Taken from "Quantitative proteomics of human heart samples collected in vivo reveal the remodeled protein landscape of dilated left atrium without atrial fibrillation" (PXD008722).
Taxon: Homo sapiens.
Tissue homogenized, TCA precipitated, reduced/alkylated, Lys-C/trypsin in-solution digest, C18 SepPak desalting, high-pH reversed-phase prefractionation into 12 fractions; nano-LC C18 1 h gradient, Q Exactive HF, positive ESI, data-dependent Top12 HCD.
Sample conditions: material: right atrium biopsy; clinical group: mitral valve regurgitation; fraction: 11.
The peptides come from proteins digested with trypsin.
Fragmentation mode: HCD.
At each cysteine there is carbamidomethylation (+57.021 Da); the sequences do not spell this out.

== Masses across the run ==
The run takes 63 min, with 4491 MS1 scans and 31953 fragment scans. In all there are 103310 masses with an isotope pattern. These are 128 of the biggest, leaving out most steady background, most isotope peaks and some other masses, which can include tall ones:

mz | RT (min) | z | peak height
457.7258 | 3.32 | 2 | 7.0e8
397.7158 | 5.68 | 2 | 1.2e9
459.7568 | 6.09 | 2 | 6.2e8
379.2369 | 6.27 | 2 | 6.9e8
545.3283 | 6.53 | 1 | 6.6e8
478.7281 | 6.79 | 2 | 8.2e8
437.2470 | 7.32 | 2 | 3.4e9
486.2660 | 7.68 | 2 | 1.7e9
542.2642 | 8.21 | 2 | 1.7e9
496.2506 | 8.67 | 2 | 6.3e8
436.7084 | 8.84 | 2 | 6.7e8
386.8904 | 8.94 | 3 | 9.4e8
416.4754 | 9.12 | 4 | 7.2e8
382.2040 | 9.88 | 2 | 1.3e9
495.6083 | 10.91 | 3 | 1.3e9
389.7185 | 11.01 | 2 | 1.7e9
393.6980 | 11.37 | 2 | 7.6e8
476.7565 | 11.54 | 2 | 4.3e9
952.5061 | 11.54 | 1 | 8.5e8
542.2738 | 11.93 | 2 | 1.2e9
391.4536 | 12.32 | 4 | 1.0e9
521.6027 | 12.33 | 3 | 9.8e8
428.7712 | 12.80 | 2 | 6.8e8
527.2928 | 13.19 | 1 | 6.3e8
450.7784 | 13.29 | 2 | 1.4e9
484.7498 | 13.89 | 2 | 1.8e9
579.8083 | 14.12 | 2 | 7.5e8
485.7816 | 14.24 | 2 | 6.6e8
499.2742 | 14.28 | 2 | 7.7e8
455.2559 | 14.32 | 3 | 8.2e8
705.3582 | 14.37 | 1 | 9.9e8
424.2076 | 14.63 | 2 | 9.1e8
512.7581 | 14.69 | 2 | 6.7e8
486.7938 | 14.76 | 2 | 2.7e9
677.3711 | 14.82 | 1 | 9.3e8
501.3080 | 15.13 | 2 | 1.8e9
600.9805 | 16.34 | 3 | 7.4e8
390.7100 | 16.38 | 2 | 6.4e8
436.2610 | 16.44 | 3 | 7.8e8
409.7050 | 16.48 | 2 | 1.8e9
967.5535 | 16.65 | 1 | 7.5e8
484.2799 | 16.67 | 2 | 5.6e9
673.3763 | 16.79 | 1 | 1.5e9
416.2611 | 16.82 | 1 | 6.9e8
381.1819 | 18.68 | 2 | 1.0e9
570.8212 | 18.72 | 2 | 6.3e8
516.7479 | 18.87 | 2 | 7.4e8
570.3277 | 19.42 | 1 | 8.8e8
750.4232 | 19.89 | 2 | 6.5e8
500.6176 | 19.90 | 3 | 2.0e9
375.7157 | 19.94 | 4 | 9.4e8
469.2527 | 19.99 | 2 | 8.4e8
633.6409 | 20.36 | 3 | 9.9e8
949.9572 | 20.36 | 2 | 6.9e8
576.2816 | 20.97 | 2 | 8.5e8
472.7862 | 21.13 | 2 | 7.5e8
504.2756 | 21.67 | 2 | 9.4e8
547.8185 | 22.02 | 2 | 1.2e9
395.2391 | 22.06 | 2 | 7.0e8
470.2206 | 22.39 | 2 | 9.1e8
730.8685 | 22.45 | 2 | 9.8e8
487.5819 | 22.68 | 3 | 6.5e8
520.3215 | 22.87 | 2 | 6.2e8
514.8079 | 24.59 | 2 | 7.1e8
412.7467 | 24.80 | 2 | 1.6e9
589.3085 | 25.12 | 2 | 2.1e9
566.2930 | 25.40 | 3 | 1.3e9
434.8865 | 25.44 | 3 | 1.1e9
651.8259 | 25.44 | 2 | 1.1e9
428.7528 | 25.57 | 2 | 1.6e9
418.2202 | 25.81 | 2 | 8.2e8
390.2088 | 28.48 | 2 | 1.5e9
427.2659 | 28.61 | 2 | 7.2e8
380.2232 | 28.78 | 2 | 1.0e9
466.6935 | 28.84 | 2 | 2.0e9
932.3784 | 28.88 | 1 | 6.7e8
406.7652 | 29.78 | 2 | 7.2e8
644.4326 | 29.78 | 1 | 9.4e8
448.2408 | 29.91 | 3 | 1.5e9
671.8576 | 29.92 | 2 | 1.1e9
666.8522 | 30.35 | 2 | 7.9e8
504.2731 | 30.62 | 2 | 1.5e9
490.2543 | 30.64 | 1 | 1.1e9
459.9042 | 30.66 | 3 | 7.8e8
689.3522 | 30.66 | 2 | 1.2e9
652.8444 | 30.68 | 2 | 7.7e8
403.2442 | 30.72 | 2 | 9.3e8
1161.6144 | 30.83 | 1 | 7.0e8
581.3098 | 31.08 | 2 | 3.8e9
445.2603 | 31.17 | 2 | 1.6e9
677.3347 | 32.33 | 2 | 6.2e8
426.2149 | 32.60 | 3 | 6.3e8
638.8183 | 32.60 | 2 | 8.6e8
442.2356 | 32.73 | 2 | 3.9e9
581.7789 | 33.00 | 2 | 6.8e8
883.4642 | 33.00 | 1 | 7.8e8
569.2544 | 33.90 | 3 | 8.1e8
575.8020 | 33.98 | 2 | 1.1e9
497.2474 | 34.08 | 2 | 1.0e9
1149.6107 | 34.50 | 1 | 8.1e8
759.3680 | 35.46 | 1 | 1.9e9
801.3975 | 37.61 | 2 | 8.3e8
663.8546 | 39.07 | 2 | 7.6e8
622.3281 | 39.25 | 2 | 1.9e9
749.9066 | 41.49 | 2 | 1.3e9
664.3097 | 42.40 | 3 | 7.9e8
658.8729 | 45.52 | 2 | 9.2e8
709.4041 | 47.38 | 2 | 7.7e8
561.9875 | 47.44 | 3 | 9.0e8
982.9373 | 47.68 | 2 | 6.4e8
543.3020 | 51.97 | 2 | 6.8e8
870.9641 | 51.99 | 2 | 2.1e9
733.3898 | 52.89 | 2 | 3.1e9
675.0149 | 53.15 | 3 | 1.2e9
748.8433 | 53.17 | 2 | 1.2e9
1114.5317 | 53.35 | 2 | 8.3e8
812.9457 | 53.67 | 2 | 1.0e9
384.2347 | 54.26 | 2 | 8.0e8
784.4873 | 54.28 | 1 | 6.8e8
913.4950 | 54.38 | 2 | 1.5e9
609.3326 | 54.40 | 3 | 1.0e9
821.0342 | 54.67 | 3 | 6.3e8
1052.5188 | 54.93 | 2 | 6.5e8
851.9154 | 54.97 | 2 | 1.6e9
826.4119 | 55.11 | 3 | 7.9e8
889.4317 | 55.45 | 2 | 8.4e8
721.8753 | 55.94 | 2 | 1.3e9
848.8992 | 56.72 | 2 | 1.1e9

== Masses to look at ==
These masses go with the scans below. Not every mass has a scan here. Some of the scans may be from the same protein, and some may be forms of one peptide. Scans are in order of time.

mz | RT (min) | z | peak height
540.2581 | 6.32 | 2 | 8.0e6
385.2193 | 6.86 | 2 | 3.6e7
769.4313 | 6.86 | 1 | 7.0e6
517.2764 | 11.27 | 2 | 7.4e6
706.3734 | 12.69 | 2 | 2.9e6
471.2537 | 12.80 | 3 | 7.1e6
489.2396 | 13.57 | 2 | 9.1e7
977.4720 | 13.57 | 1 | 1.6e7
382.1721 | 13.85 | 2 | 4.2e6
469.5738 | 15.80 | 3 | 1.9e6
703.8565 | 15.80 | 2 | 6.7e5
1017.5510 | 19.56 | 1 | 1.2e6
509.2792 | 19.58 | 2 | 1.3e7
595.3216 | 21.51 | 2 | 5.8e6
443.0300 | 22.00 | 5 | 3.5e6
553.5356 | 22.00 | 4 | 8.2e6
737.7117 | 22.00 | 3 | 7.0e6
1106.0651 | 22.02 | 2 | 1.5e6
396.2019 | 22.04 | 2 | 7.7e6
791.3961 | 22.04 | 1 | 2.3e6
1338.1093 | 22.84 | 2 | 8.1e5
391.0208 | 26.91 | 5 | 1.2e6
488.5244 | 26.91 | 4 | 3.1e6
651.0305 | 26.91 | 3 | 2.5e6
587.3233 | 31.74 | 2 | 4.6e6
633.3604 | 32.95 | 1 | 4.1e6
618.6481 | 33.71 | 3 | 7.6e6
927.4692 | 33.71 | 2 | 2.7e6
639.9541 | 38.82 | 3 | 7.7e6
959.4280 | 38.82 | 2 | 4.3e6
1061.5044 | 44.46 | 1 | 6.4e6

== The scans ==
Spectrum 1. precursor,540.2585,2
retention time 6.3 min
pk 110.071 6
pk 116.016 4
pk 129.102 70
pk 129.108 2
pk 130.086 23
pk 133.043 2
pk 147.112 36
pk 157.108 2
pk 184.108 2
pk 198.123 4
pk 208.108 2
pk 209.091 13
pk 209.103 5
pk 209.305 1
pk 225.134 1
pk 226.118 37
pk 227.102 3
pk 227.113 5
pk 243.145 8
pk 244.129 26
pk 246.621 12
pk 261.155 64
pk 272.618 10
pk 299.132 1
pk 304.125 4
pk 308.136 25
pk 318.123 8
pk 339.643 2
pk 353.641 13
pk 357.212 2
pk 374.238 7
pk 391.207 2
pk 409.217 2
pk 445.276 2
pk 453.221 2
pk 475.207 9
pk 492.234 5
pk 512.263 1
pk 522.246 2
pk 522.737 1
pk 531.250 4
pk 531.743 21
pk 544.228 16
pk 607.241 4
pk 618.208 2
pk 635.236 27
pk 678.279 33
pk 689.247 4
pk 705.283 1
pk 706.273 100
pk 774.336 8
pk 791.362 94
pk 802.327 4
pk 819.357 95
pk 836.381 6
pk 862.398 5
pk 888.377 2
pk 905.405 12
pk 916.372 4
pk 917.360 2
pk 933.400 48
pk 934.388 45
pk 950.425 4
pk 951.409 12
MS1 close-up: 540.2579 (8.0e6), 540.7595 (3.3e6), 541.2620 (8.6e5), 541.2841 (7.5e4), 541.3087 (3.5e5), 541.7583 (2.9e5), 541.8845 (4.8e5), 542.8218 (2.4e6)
Interpreted peaks: 147.112 [y1 +K], 261.155 [y2 +N], 374.238 [y3 +I], 445.276 [y4 +A], 475.207 [b4], 635.236 [b5 +C], 318.123 [b5^2], 706.273 [b6 +A], 353.641 [b6^2], 819.357 [b7 +I], 933.400 [b8 +N], 129.102 [y1-H2O], 130.086 [y1-NH3], 243.145 [y2-H2O], 244.129 [y2-NH3], 357.212 [y3-NH3], 618.208 [b5-NH3], 689.247 [b6-NH3], 802.327 [b7-NH3], 916.372 [b8-NH3], 607.241 [a5], 678.279 [a6], 791.362 [a7], 905.405 [a8], 531.250 [prec-H2O^2], 531.743 [prec-NH3^2], 133.043 [Imm-C(cam)]
Match: RGTCCAINK
Posterior probability: 0.99
Source protein: Protein FAM98C (FAM98C, Q17RN3)

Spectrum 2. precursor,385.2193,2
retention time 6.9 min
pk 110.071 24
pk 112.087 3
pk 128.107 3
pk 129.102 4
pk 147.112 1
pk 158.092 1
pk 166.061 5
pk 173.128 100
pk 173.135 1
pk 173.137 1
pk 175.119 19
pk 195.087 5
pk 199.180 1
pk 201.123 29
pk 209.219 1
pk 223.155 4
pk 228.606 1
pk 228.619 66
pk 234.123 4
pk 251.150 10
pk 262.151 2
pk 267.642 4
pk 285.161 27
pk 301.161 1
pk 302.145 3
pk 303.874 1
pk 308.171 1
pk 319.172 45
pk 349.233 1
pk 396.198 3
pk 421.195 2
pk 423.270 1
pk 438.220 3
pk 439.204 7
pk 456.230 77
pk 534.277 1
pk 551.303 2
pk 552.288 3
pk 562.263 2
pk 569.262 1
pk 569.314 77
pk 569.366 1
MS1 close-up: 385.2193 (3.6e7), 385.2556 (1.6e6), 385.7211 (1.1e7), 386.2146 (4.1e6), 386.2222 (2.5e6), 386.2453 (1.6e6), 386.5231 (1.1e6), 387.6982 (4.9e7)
Interpreted peaks: 175.119 [y1 +R], 262.151 [y2 +S], 319.172 [y3 +G], 456.230 [y4 +H], 228.619 [y4^2], 569.314 [y5 +I], 285.161 [y5^2], 201.123 [b2 +SI], 158.092 [y1-NH3], 301.161 [y3-H2O], 302.145 [y3-NH3], 438.220 [y4-H2O], 439.204 [y4-NH3], 551.303 [y5-H2O], 552.288 [y5-NH3], 173.128 [a2], 195.087 [internal HG], 223.155 [internal IH-CO], 251.150 [internal IH], 308.171 [internal IHG], 110.071 [Imm-H], 112.087 [Imm-R-NH3]
Match: SIIHGSR
Posterior probability: 0.99
Source protein: Dipeptidyl peptidase 9 (DPP9, Q86TI2)

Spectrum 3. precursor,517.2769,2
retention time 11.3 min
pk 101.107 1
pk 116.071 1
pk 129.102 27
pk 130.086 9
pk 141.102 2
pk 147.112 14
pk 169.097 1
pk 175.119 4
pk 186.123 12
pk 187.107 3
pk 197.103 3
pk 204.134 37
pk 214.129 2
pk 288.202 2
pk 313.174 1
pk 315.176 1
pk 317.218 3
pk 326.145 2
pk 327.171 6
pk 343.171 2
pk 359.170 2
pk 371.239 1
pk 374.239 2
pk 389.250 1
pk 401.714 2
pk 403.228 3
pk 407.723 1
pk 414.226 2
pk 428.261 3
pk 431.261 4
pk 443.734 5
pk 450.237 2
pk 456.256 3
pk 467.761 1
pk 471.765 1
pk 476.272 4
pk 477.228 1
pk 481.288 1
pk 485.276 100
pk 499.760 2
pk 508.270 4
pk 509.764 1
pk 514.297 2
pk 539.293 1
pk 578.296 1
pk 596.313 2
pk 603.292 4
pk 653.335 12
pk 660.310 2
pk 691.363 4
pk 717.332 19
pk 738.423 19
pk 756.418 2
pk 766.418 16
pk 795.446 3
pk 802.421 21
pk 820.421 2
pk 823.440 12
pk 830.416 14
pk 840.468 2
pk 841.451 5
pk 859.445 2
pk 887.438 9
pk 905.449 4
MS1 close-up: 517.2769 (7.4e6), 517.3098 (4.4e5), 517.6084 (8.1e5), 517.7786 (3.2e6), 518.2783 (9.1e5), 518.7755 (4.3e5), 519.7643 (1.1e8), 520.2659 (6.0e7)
Interpreted peaks: 147.112 [y1 +K], 204.134 [y2 +G], 317.218 [y3 +I], 374.239 [y4 +G], 431.261 [y5 +G], 578.296 [y6 +M[Oxidation]], 820.421 [y8 +EL], 214.129 [b2 +GR], 343.171 [b3 +E], 456.256 [b4 +L], 603.292 [b5 +M[Oxidation]], 660.310 [b6 +G], 717.332 [b7 +G], 359.170 [b7^2], 830.416 [b8 +I], 887.438 [b9 +G], 129.102 [y1-H2O], 130.086 [y1-NH3], 186.123 [y2-H2O], 187.107 [y2-NH3], 514.297 [y6-CH4SO], 756.418 [y8-CH4SO], 197.103 [b2-NH3], 326.145 [b3-NH3], 539.293 [b5-CH4SO], 596.313 [b6-CH4SO], 653.335 [b7-CH4SO], 766.418 [b8-CH4SO], 823.440 [b9-CH4SO], 315.176 [a3], 428.261 [a4], 802.421 [a8], 859.445 [a9], 485.276 [prec-CH4SO^2], 508.270 [prec-H2O^2], 101.107 [Imm-K]
Match: GRELM[Oxidation]GGIGK
Posterior probability: 0.99
Source protein: Reactive oxygen species modulator 1 (ROMO1, P60602)

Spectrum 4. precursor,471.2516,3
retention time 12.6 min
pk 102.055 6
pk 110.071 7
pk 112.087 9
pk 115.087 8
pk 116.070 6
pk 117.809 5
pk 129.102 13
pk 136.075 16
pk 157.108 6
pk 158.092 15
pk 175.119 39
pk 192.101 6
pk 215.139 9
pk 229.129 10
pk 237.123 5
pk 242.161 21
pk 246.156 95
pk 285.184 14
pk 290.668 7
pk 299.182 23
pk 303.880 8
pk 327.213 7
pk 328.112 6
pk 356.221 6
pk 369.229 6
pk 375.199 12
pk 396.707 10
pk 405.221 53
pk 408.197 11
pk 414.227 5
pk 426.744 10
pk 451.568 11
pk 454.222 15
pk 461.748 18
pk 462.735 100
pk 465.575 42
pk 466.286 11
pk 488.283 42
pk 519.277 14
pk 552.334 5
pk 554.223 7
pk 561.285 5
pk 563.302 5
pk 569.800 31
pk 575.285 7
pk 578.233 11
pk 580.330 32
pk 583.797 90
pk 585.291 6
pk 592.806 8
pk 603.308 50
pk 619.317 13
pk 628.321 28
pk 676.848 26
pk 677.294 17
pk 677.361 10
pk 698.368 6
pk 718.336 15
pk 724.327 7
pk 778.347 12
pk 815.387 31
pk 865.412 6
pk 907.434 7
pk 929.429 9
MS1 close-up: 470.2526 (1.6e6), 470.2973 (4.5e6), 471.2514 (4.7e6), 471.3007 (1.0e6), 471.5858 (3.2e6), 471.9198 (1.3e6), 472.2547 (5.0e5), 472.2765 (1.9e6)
Interpreted peaks: 175.119 [y1 +R], 246.156 [y2 +A], 375.199 [y3 +E], 488.283 [y4 +L], 603.308 [y5 +D], 718.336 [y6 +D], 815.387 [y7 +P], 408.197 [y7^2], 929.429 [y8 +N], 592.806 [y10^2 +VR], 628.321 [y11^2 +A], 327.213 [b3 +RAV], 242.161 [b4^2 +R], 299.182 [b5^2 +N], 405.221 [b7^2 +PD], 462.735 [b8^2 +D], 519.277 [b9^2 +L], 583.797 [b10^2 +E], 619.317 [b11^2 +A], 157.108 [y1-H2O], 158.092 [y1-NH3], 229.129 [y2-NH3], 466.286 [b4-NH3], 580.330 [b5-NH3], 290.668 [b5-NH3^2], 396.707 [b7-NH3^2], 907.434 [b8-NH3], 454.222 [b8-NH3^2], 575.285 [b10-NH3^2], 465.575 [prec-NH3^3], 328.112 [internal PDD], 102.055 [Imm-E], 112.087 [Imm-R-NH3]
Match: RAVRNPDDLEAR
Posterior probability: 0.99
Source protein: Hydroxyacid-oxoacid transhydrogenase, mitochondrial (ADHFE1, Q8IWW8)

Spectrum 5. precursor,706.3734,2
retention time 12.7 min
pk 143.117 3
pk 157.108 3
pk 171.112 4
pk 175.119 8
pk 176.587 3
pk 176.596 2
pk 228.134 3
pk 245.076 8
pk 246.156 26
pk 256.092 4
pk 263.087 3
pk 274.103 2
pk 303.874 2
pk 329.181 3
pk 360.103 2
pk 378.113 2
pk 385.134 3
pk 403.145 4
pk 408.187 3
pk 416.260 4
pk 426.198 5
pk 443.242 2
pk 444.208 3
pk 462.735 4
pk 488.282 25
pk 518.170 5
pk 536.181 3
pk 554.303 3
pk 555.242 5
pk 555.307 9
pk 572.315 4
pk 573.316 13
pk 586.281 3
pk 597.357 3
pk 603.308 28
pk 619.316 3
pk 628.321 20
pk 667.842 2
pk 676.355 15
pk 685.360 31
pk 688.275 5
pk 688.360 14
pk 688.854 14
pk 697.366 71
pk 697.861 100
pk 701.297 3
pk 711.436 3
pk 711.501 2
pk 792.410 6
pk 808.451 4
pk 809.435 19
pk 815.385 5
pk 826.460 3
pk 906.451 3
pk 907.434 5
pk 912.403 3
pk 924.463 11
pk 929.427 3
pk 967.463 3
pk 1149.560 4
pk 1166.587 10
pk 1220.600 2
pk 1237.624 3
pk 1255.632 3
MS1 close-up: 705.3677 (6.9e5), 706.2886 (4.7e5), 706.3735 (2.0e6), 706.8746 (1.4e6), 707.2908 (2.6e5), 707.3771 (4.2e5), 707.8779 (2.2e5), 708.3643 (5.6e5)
Same neutral mass as scan 4, in a different charge state and at about the same time. Recurring here: that scan's b11^2, y1, y2, y4, y5, y7, y8 and y11^2.
Interpreted peaks: 175.119 [y1 +R], 246.156 [y2 +A], 488.282 [y4 +LE], 603.308 [y5 +D], 815.385 [y7 +PD], 929.427 [y8 +N], 1255.632 [y11 +AVR], 628.321 [y11^2], 597.357 [b5], 809.435 [b7 +PD], 924.463 [b8 +D], 462.735 [b8^2], 1166.587 [b10 +LE], 1237.624 [b11 +A], 619.316 [b11^2], 157.108 [y1-H2O], 586.281 [y5-NH3], 912.403 [y8-NH3], 792.410 [b7-NH3], 906.451 [b8-H2O], 907.434 [b8-NH3], 1149.560 [b10-NH3], 1220.600 [b11-NH3], 697.366 [prec-H2O^2], 697.861 [prec-NH3^2], 143.117 [internal AV-CO], 171.112 [internal AV]
Match: RAVRNPDDLEAR
Posterior probability: 0.99
Source protein: Hydroxyacid-oxoacid transhydrogenase, mitochondrial (ADHFE1, Q8IWW8)

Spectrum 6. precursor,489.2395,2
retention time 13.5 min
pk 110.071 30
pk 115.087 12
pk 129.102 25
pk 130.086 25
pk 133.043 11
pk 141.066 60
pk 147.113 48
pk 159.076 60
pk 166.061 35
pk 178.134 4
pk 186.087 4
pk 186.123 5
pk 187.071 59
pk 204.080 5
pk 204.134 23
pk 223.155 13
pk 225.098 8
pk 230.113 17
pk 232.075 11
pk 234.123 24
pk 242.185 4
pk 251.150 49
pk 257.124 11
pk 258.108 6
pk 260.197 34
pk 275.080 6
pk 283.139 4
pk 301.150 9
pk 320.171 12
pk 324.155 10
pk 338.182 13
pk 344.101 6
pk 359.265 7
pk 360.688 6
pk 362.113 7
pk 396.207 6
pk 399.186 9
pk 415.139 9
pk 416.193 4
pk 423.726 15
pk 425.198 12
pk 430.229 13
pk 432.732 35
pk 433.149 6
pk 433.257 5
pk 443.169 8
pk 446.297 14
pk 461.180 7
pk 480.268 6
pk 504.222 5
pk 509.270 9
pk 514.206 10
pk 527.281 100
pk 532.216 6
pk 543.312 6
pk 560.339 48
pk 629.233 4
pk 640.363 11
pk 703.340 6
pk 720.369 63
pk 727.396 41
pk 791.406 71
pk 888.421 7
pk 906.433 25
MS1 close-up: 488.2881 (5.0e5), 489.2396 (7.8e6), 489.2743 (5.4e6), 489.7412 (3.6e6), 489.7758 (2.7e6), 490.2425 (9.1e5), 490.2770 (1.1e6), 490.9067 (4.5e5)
Interpreted peaks: 147.113 [y1 +K], 260.197 [y2 +I], 359.265 [y3 +V], 446.297 [y4 +S], 560.339 [y5 +N], 720.369 [y6 +C], 360.688 [y6^2], 791.406 [y7 +A], 396.207 [y7^2], 906.433 [y8 +N[Deamidated]], 187.071 [b2 +AN[Deamidated]], 258.108 [b3 +A], 129.102 [y1-H2O], 130.086 [y1-NH3], 242.185 [y2-H2O], 543.312 [y5-NH3], 703.340 [y6-NH3], 888.421 [y8-H2O], 159.076 [a2], 230.113 [a3], 204.080 [internal AC-CO], 232.075 [internal AC], 275.080 [internal CN], 283.139 [internal NSV-H2O], 301.150 [internal NSV], 344.101 [internal CNS-H2O], 362.113 [internal CNS], 433.149 [internal ACNS], 461.180 [internal CNSV], 133.043 [Imm-C(cam)]
Match: AN[Deamidated]ACNSVIK
Posterior probability: 0.99
Source protein: Sarcoplasmic/endoplasmic reticulum calcium ATPase 2 (ATP2A2, P16615)

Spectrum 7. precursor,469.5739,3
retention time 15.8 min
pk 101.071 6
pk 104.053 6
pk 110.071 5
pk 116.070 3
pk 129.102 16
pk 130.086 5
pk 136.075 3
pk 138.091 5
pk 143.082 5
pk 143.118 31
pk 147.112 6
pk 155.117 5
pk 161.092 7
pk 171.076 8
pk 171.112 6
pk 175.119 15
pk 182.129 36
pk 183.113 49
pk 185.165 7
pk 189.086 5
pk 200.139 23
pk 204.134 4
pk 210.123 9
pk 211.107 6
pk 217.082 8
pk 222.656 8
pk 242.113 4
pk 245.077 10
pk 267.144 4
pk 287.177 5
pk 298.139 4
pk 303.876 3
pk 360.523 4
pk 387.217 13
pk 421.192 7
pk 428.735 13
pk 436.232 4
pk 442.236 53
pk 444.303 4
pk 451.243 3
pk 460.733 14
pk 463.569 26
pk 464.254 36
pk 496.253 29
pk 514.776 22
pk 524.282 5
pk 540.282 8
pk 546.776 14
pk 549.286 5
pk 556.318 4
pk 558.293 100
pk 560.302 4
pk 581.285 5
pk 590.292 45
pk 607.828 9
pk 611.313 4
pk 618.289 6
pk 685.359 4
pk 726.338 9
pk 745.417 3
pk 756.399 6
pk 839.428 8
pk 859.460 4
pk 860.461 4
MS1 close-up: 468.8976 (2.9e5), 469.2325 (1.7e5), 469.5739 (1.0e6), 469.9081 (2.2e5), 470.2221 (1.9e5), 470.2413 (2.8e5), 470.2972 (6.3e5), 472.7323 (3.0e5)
Interpreted peaks: 175.119 [y1 +R], 444.303 [y3 +IR], 222.656 [y3^2], 287.177 [y4^2 +E], 387.217 [y6^2 +AE], 460.733 [y7^2 +M[Oxidation]], 496.253 [y8^2 +A], 546.776 [y9^2 +T], 590.292 [y10^2 +S], 556.318 [y4-NH3], 685.359 [y5-NH3], 756.399 [y6-NH3], 428.735 [y7-CH4SO^2], 464.254 [y8-CH4SO^2], 514.776 [y9-CH4SO^2], 558.293 [y10-CH4SO^2], 581.285 [y10-H2O^2], 210.123 [b2-H2O], 211.107 [b2-NH3], 298.139 [b3-NH3], 101.071 [a1], 200.139 [a2], 463.569 [prec-H2O^3], 104.053 [Imm-M]
Match: QVSTAM[Oxidation]AEEIRR
Posterior probability: 0.99
Source protein: Mitofusin-2 (MFN2, O95140)

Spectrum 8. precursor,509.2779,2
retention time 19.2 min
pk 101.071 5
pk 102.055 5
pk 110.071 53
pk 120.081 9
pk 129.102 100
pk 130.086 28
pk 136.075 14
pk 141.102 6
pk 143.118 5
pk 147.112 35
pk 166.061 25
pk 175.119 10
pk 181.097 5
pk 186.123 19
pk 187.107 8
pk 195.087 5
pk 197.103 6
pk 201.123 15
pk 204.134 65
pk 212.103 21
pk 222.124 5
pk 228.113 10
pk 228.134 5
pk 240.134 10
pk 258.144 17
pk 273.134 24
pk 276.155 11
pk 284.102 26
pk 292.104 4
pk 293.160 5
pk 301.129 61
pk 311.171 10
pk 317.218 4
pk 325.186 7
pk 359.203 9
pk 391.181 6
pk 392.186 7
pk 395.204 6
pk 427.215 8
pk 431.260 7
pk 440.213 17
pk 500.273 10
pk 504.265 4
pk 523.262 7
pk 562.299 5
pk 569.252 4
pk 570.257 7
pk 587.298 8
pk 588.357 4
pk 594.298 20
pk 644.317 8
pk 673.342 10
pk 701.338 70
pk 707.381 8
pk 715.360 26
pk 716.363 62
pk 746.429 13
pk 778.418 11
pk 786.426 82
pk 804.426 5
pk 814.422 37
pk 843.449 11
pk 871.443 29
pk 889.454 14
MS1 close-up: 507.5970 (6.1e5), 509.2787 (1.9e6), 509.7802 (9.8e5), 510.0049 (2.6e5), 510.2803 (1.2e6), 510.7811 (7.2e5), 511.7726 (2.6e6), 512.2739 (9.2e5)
Compared with scan 3, this peptide measures about 16.00 Da lighter. Recurring here: scan 3's y1, y2, y3 and y5. Shifted by that mass: that scan's b5 to 587.298, b6 to 644.317, b7 to 701.338, b8 to 814.422, b9 to 871.443.
Interpreted peaks: 147.112 [y1 +K], 204.134 [y2 +G], 317.218 [y3 +I], 431.260 [y5 +GG], 562.299 [y6 +M], 804.426 [y8 +EL], 587.298 [b5], 644.317 [b6 +G], 701.338 [b7 +G], 814.422 [b8 +I], 871.443 [b9 +G], 129.102 [y1-H2O], 130.086 [y1-NH3], 186.123 [y2-H2O], 187.107 [y2-NH3], 197.103 [b2-NH3], 427.215 [b9-H2O^2], 673.342 [a7], 786.426 [a8], 843.449 [a9], 500.273 [prec-H2O^2], 228.134 [internal GGI], 102.055 [Imm-E]
Match: GRELMGGIGK
Posterior probability: 0.99
Source protein: Reactive oxygen species modulator 1 (ROMO1, P60602)

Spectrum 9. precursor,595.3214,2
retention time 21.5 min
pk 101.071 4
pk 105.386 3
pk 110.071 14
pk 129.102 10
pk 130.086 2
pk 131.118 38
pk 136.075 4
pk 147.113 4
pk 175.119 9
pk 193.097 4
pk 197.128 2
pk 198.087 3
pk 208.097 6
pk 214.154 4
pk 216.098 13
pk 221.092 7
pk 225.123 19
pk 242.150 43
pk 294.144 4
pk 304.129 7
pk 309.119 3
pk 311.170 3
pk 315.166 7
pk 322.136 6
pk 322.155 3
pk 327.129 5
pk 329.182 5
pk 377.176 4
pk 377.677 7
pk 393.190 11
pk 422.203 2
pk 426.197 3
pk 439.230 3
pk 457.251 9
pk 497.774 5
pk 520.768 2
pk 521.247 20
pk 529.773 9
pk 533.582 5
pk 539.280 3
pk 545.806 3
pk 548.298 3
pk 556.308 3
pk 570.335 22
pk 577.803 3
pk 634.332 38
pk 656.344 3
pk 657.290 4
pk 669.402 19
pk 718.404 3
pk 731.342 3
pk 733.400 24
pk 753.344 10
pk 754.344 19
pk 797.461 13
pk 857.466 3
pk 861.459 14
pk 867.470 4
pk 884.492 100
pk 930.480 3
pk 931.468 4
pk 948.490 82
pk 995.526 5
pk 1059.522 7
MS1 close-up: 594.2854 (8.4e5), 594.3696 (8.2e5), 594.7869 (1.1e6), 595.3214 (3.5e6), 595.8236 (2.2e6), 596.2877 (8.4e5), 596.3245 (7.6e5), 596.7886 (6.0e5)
Interpreted peaks: 175.119 [y1 +R], 322.155 [y2 +M[Oxidation]], 393.190 [y3 +A], 521.247 [y4 +Q], 634.332 [y5 +L], 733.400 [y6 +V], 861.459 [y7 +Q], 948.490 [y8 +S], 242.150 [b2 +LQ], 329.182 [b3 +S], 556.308 [b5 +QV], 457.251 [y4-CH4SO], 570.335 [y5-CH4SO], 669.402 [y6-CH4SO], 797.461 [y7-CH4SO], 884.492 [y8-CH4SO], 930.480 [y8-H2O], 931.468 [y8-NH3], 1059.522 [y9-NH3], 529.773 [y9-H2O^2], 225.123 [b2-NH3], 311.170 [b3-H2O], 439.230 [b4-H2O], 539.280 [b5-NH3], 214.154 [a2], 198.087 [internal QS-H2O], 216.098 [internal QS], 315.166 [internal SQV], 101.071 [Imm-Q]
Match: LQSQVLQAM[Oxidation]R
Posterior probability: 0.99
Source protein: NADH dehydrogenase [ubiquinone] 1 alpha subcomplex assembly factor 3 (NDUFAF3, Q9BU61)

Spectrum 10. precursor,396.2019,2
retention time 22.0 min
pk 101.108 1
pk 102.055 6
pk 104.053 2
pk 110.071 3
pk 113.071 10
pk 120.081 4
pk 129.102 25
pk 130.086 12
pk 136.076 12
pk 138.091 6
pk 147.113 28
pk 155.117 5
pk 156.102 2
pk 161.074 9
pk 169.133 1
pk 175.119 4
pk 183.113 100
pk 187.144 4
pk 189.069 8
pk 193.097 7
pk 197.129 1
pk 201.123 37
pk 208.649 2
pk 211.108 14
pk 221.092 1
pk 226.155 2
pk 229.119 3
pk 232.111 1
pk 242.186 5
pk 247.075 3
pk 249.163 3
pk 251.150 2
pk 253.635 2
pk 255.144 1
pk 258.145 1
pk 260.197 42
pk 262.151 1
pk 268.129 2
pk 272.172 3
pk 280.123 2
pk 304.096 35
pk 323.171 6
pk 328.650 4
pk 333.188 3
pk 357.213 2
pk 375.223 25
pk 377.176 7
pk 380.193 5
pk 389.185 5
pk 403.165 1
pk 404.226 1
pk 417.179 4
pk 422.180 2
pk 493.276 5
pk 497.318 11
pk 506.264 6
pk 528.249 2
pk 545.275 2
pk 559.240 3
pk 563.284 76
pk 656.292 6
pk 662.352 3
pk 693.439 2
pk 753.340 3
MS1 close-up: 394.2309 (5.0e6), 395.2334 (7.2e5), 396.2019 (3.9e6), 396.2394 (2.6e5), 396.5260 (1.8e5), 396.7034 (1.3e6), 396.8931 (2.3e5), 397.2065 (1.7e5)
Interpreted peaks: 147.113 [y1 +K], 260.197 [y2 +L], 375.223 [y3 +D], 506.264 [y4 +M], 253.635 [y4^2], 563.284 [y5 +G], 662.352 [y6 +V], 229.119 [b2 +EV], 417.179 [b4 +GM], 129.102 [y1-H2O], 130.086 [y1-NH3], 242.186 [y2-H2O], 357.213 [y3-H2O], 545.275 [y5-H2O], 211.108 [b2-H2O], 268.129 [b3-H2O], 102.055 [a1], 201.123 [a2], 258.145 [a3], 389.185 [a4], 161.074 [internal GM-CO], 189.069 [internal GM], 247.075 [internal MD], 304.096 [internal GMD], 403.165 [internal VGMD], 101.108 [Imm-K], 104.053 [Imm-M]
Match: EVGMDLK
Posterior probability: 0.99
Source protein: Hydroxyacid-oxoacid transhydrogenase, mitochondrial (ADHFE1, Q8IWW8)

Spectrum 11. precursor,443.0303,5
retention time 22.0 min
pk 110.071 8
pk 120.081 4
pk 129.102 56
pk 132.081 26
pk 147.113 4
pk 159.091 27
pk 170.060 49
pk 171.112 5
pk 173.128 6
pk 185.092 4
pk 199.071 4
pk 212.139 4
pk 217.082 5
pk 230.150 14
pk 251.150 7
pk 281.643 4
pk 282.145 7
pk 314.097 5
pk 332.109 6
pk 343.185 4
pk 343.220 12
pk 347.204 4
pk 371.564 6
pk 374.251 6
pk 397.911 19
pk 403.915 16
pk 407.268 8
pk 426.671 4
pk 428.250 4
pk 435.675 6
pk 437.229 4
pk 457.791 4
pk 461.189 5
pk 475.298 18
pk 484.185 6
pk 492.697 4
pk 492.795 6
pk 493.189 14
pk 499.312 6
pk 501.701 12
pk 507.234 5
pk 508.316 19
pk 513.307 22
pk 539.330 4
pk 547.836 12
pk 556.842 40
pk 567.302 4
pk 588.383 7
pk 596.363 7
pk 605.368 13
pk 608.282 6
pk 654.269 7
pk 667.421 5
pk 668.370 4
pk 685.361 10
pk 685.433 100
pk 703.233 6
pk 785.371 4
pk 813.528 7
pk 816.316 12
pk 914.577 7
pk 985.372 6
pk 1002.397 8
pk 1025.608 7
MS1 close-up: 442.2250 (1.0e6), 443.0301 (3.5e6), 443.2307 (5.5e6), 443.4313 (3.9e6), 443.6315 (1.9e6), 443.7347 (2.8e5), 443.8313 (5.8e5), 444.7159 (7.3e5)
Interpreted peaks: 147.113 [y1 +K], 374.251 [y3 +AR], 475.298 [y4 +T], 588.383 [y5 +L], 685.433 [y6 +P], 343.220 [y6^2], 813.528 [y7 +K], 407.268 [y7^2], 914.577 [y8 +T], 457.791 [y8^2], 508.316 [y9^2 +T], 556.842 [y10^2 +P], 371.564 [y10^3], 605.368 [y11^2 +P], 403.915 [y11^3], 437.229 [b3 +WLH], 1002.397 [b8], 501.701 [b8^2], 129.102 [y1-H2O], 667.421 [y6-H2O], 499.312 [y9-H2O^2], 547.836 [y10-H2O^2], 596.363 [y11-H2O^2], 492.697 [b8-H2O^2], 199.071 [internal TD-H2O], 212.139 [internal TK-H2O], 217.082 [internal TD], 230.150 [internal TK], 251.150 [internal LH], 314.097 [internal TDD-H2O], 332.109 [internal TDD], 428.250 [internal PTTK], 539.330 [internal PLTAR], 110.071 [Imm-H], 159.091 [Imm-W]
Match: WLHSM[Oxidation]TDDPPTTKPLTARK
Posterior probability: 0.99
Source protein: NADH dehydrogenase [ubiquinone] 1 alpha subcomplex subunit 12 (NDUFA12, Q9UI09)

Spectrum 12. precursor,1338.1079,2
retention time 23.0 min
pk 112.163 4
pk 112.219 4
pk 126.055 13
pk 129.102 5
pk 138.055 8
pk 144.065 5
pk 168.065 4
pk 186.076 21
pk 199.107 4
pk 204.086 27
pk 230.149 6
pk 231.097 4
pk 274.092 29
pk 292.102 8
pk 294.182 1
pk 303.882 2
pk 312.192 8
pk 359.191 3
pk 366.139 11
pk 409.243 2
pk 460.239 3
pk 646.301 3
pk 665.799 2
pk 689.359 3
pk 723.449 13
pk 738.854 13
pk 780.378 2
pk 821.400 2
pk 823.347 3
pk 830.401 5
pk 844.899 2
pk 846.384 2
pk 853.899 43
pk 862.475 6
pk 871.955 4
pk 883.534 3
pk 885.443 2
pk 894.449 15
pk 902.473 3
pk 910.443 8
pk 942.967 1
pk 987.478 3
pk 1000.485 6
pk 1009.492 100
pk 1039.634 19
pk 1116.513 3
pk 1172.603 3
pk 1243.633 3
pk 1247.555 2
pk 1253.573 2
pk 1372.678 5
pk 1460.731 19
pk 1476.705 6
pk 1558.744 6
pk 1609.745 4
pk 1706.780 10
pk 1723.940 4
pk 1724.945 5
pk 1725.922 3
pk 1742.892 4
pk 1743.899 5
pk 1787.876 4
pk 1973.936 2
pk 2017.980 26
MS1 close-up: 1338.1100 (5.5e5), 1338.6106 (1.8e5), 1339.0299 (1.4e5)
Interpreted peaks: none
Match: not identified

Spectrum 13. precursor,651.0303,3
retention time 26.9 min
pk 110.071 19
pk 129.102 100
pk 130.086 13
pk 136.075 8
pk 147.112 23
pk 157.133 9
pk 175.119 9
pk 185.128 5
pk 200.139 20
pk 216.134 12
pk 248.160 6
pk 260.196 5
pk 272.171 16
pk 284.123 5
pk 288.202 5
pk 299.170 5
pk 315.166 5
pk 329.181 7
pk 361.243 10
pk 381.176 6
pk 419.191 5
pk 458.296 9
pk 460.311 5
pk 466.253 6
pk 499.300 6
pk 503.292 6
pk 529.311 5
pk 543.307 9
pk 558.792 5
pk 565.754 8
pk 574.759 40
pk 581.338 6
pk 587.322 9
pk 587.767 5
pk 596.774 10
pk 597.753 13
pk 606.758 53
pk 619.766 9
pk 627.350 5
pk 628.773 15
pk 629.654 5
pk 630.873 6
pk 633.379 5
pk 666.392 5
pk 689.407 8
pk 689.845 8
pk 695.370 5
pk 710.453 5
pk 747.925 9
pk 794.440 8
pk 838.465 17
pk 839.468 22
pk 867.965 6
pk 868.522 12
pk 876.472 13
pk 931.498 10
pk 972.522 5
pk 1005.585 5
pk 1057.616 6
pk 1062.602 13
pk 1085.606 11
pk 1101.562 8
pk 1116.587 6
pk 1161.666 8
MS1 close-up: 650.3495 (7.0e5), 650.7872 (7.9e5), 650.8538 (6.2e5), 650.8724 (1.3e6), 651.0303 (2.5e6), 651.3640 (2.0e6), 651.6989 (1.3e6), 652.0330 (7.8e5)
Interpreted peaks: 147.112 [y1 +K], 260.196 [y2 +L], 361.243 [y3 +T], 460.311 [y4 +V], 710.453 [y6 +HI], 868.522 [y8 +SA], 1005.585 [y9 +H], 503.292 [y9^2], 1062.602 [y10 +G], 1161.666 [y11 +V], 581.338 [y11^2], 630.873 [y12^2 +V], 666.392 [y13^2 +A], 747.925 [y14^2 +Y], 876.472 [y16^2 +EQ], 627.350 [y17^3 +K], 200.139 [b2 +AK], 329.181 [b3 +E], 689.845 [b13^2], 129.102 [y1-H2O], 130.086 [y1-NH3], 867.965 [y16-NH3^2], 110.071 [Imm-H], 136.075 [Imm-Y]
Match: AKEQYAVVGHSAHIVTLK
Posterior probability: 0.99
Source protein: Attractin (ATRN, O75882)
Another precursor seems to contribute: AINAHVNLGYTK, 2+, precursor 650.85. Ions: 185.128 [b2], 248.160 [y2], 299.170 [b3], 695.370 [y6], 794.440 [y7], 931.498 [y8]

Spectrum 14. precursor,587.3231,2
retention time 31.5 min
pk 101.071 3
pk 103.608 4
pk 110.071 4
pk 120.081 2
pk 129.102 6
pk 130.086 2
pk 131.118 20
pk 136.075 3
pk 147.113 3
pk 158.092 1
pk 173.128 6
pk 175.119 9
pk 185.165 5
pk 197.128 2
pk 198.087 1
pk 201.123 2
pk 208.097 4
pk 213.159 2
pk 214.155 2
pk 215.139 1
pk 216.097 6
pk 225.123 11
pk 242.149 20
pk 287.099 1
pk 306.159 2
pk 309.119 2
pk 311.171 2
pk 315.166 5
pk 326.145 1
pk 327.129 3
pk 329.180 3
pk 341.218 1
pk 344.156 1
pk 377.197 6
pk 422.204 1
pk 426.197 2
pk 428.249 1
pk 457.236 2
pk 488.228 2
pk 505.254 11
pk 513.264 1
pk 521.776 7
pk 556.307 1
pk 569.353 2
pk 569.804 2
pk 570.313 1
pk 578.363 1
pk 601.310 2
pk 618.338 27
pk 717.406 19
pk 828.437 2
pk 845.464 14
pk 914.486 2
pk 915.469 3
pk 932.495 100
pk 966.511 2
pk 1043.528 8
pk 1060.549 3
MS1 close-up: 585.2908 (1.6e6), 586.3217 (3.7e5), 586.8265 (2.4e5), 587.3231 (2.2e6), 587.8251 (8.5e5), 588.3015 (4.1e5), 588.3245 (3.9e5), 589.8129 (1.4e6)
Relative to scan 9, the neutral mass is about 16.00 Da lighter. The peaks in common include that scan's b2, b3, b5 and y1. Moved by the same mass: that scan's y2 to 306.159, y3 to 377.197, y4 to 505.254, y5 to 618.338, y6 to 717.406.
Interpreted peaks: 175.119 [y1 +R], 306.159 [y2 +M], 377.197 [y3 +A], 505.254 [y4 +Q], 618.338 [y5 +L], 717.406 [y6 +V], 845.464 [y7 +Q], 932.495 [y8 +S], 1060.549 [y9 +Q], 242.149 [b2 +LQ], 329.180 [b3 +S], 457.236 [b4 +Q], 556.307 [b5 +V], 158.092 [y1-NH3], 488.228 [y4-NH3], 601.310 [y5-NH3], 828.437 [y7-NH3], 914.486 [y8-H2O], 915.469 [y8-NH3], 1043.528 [y9-NH3], 521.776 [y9-H2O^2], 225.123 [b2-NH3], 311.171 [b3-H2O], 214.155 [a2], 185.165 [internal VL-CO], 198.087 [internal QS-H2O], 213.159 [internal VL], 216.097 [internal QS], 315.166 [internal SQV], 326.145 [internal QSQ-H2O], 341.218 [internal QVL], 344.156 [internal QSQ], 428.249 [internal SQVL], 101.071 [Imm-Q]
Match: LQSQVLQAMR
Posterior probability: 0.99
Source protein: NADH dehydrogenase [ubiquinone] 1 alpha subcomplex assembly factor 3 (NDUFAF3, Q9BU61)

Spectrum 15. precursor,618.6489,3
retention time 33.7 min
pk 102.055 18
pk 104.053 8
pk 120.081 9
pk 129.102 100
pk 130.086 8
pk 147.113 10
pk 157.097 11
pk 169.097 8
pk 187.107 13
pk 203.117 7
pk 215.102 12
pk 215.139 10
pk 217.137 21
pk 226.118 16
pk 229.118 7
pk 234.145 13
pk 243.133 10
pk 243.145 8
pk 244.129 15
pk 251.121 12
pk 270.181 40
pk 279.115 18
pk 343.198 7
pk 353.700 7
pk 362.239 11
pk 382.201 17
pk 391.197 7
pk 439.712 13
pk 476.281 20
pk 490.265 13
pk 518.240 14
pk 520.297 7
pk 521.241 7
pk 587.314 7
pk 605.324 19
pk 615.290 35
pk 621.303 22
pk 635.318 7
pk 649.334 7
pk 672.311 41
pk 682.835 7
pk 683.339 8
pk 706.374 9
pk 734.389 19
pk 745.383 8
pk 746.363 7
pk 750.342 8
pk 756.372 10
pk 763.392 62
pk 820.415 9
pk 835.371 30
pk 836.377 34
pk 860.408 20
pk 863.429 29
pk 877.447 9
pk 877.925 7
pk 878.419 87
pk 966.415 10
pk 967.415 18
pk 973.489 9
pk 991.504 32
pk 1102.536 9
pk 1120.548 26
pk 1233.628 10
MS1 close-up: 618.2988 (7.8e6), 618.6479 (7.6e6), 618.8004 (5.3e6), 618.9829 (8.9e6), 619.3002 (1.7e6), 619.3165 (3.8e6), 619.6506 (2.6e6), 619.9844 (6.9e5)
Interpreted peaks: 147.113 [y1 +K], 234.145 [y2 +S], 362.239 [y3 +K], 476.281 [y4 +N], 605.324 [y5 +E], 706.374 [y6 +T], 763.392 [y7 +G], 382.201 [y7^2], 878.419 [y8 +D], 439.712 [y8^2], 991.504 [y9 +L], 1120.548 [y10 +E], 1233.628 [y11 +I], 682.835 [y12^2 +M], 756.372 [y13^2 +F], 820.415 [y14^2 +K], 877.925 [y15^2 +D], 215.102 [b2 +VD], 343.198 [b3 +K], 490.265 [b4 +F], 621.303 [b5 +M], 734.389 [b6 +I], 863.429 [b7 +E], 129.102 [y1-H2O], 130.086 [y1-NH3], 587.314 [y5-H2O], 745.383 [y7-H2O], 746.363 [y7-NH3], 860.408 [y8-H2O], 973.489 [y9-H2O], 1102.536 [y10-H2O], 187.107 [a2], 215.139 [internal IE-CO], 229.118 [internal LD], 243.133 [internal IE], 243.145 [internal NK], 244.129 [internal DK], 251.121 [internal FM-CO], 279.115 [internal FM], 391.197 [internal DKF], 520.297 [internal KFMI], 521.241 [internal FMIE], 102.055 [Imm-E], 104.053 [Imm-M], 120.081 [Imm-F], 683.339 [y12^2 isotope]
Match: VDKFMIELDGTENKSK
Posterior probability: 0.99
Source protein: Beta-enolase (ENO3, P13929)
Another precursor seems to contribute: GVLMYGPPGCGK, 2+, precursor 618.30. Ions: 157.097 [b2], 270.181 [b3], 518.240 [y5], 615.290 [y6], 672.311 [y7], 835.371 [y8], 966.415 [y9]

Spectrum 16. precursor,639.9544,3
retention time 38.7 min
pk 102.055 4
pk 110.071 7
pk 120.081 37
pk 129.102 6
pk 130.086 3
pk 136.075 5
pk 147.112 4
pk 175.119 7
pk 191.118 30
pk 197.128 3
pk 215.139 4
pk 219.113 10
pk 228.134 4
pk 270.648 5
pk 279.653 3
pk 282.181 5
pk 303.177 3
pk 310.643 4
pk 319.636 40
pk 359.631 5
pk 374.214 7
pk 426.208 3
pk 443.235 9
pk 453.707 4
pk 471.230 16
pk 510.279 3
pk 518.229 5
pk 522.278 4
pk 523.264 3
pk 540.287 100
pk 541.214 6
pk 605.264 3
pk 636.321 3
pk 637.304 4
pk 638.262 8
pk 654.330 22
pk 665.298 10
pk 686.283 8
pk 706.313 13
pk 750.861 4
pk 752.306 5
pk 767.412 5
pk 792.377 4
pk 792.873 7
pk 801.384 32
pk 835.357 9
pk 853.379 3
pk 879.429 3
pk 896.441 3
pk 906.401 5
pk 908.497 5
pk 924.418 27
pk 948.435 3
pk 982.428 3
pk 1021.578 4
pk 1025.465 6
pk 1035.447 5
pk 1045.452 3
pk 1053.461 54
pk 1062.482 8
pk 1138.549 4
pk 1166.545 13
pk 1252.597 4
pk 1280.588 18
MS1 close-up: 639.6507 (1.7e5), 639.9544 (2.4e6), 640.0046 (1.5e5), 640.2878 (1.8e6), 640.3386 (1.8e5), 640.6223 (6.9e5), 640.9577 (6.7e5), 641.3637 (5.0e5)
Interpreted peaks: 175.119 [y1 +R], 303.177 [y2 +Q], 374.214 [y3 +A], 541.214 [y4 +S[Phospho]], 638.262 [y5 +P], 319.636 [y5^2], 752.306 [y6 +N], 219.113 [b2 +AF], 924.418 [b8], 1053.461 [b9 +E], 1166.545 [b10 +L], 1280.588 [b11 +N], 443.235 [y4-H3PO4], 540.287 [y5-H3PO4], 270.648 [y5-H3PO4^2], 654.330 [y6-H3PO4], 767.412 [y7-H3PO4], 750.861 [y13-H3PO4^2], 801.384 [y14-H3PO4^2], 906.401 [b8-H2O], 453.707 [b8-H2O^2], 1035.447 [b9-H2O], 518.229 [b9-H2O^2], 191.118 [a2], 1025.465 [a9], 1138.549 [a10], 1252.597 [a11], 228.134 [internal LN], 102.055 [Imm-E], 120.081 [Imm-F]
Match: AFTGREFDELNPS[Phospho]AQR
Posterior probability: 0.99
Source protein: Sarcoplasmic/endoplasmic reticulum calcium ATPase 2 (ATP2A2, P16615)

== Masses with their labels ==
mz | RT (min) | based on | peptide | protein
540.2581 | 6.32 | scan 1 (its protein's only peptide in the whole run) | RGTCCAINK | FAM98C (rests on one peptide)
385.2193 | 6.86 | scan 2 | SIIHGSR | DPP9
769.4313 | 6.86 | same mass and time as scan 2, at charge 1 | SIIHGSR | DPP9
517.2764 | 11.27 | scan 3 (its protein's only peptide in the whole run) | GRELM[Oxidation]GGIGK | ROMO1 (rests on one peptide)
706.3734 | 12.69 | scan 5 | RAVRNPDDLEAR | ADHFE1
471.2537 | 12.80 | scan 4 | RAVRNPDDLEAR | ADHFE1
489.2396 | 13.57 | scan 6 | AN[Deamidated]ACNSVIK | ATP2A2
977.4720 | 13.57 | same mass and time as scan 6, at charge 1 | AN[Deamidated]ACNSVIK | ATP2A2
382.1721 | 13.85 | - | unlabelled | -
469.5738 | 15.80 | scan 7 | QVSTAM[Oxidation]AEEIRR | MFN2
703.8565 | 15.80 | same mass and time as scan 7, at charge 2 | QVSTAM[Oxidation]AEEIRR | MFN2
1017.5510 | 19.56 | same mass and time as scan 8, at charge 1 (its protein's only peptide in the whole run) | GRELMGGIGK | ROMO1 (rests on one peptide)
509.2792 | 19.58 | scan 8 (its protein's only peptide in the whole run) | GRELMGGIGK | ROMO1 (rests on one peptide)
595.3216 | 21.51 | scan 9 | LQSQVLQAM[Oxidation]R | NDUFAF3
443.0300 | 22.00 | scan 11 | WLHSM[Oxidation]TDDPPTTKPLTARK | NDUFA12
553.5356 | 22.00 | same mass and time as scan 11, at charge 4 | WLHSM[Oxidation]TDDPPTTKPLTARK | NDUFA12
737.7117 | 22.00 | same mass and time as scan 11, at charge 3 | WLHSM[Oxidation]TDDPPTTKPLTARK | NDUFA12
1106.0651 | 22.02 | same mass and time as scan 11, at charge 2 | WLHSM[Oxidation]TDDPPTTKPLTARK | NDUFA12
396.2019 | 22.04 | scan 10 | EVGMDLK | ADHFE1
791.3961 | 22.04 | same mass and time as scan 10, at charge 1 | EVGMDLK | ADHFE1
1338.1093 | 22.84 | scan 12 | unlabelled | -
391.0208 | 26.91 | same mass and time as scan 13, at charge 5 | AKEQYAVVGHSAHIVTLK | ATRN
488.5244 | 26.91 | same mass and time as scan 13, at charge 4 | AKEQYAVVGHSAHIVTLK | ATRN
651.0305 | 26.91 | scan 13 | AKEQYAVVGHSAHIVTLK | ATRN
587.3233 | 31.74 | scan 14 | LQSQVLQAMR | NDUFAF3
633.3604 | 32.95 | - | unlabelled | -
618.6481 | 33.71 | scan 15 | VDKFMIELDGTENKSK | ENO3
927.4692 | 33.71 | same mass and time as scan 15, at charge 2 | VDKFMIELDGTENKSK | ENO3
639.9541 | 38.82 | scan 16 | AFTGREFDELNPS[Phospho]AQR | ATP2A2
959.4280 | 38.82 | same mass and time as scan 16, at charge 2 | AFTGREFDELNPS[Phospho]AQR | ATP2A2
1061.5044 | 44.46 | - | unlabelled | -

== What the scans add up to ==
- Scans 4, 5 and 10: 2 peptides of Hydroxyacid-oxoacid transhydrogenase, mitochondrial (ADHFE1, Q8IWW8). These scans cover residues 63-69 and 296-307 of its 467 residues.
- Scans 6 and 16: 2 peptides of Sarcoplasmic/endoplasmic reticulum calcium ATPase 2 (ATP2A2, P16615). These scans cover residues 468-476 and 651-666 of its 1042 residues.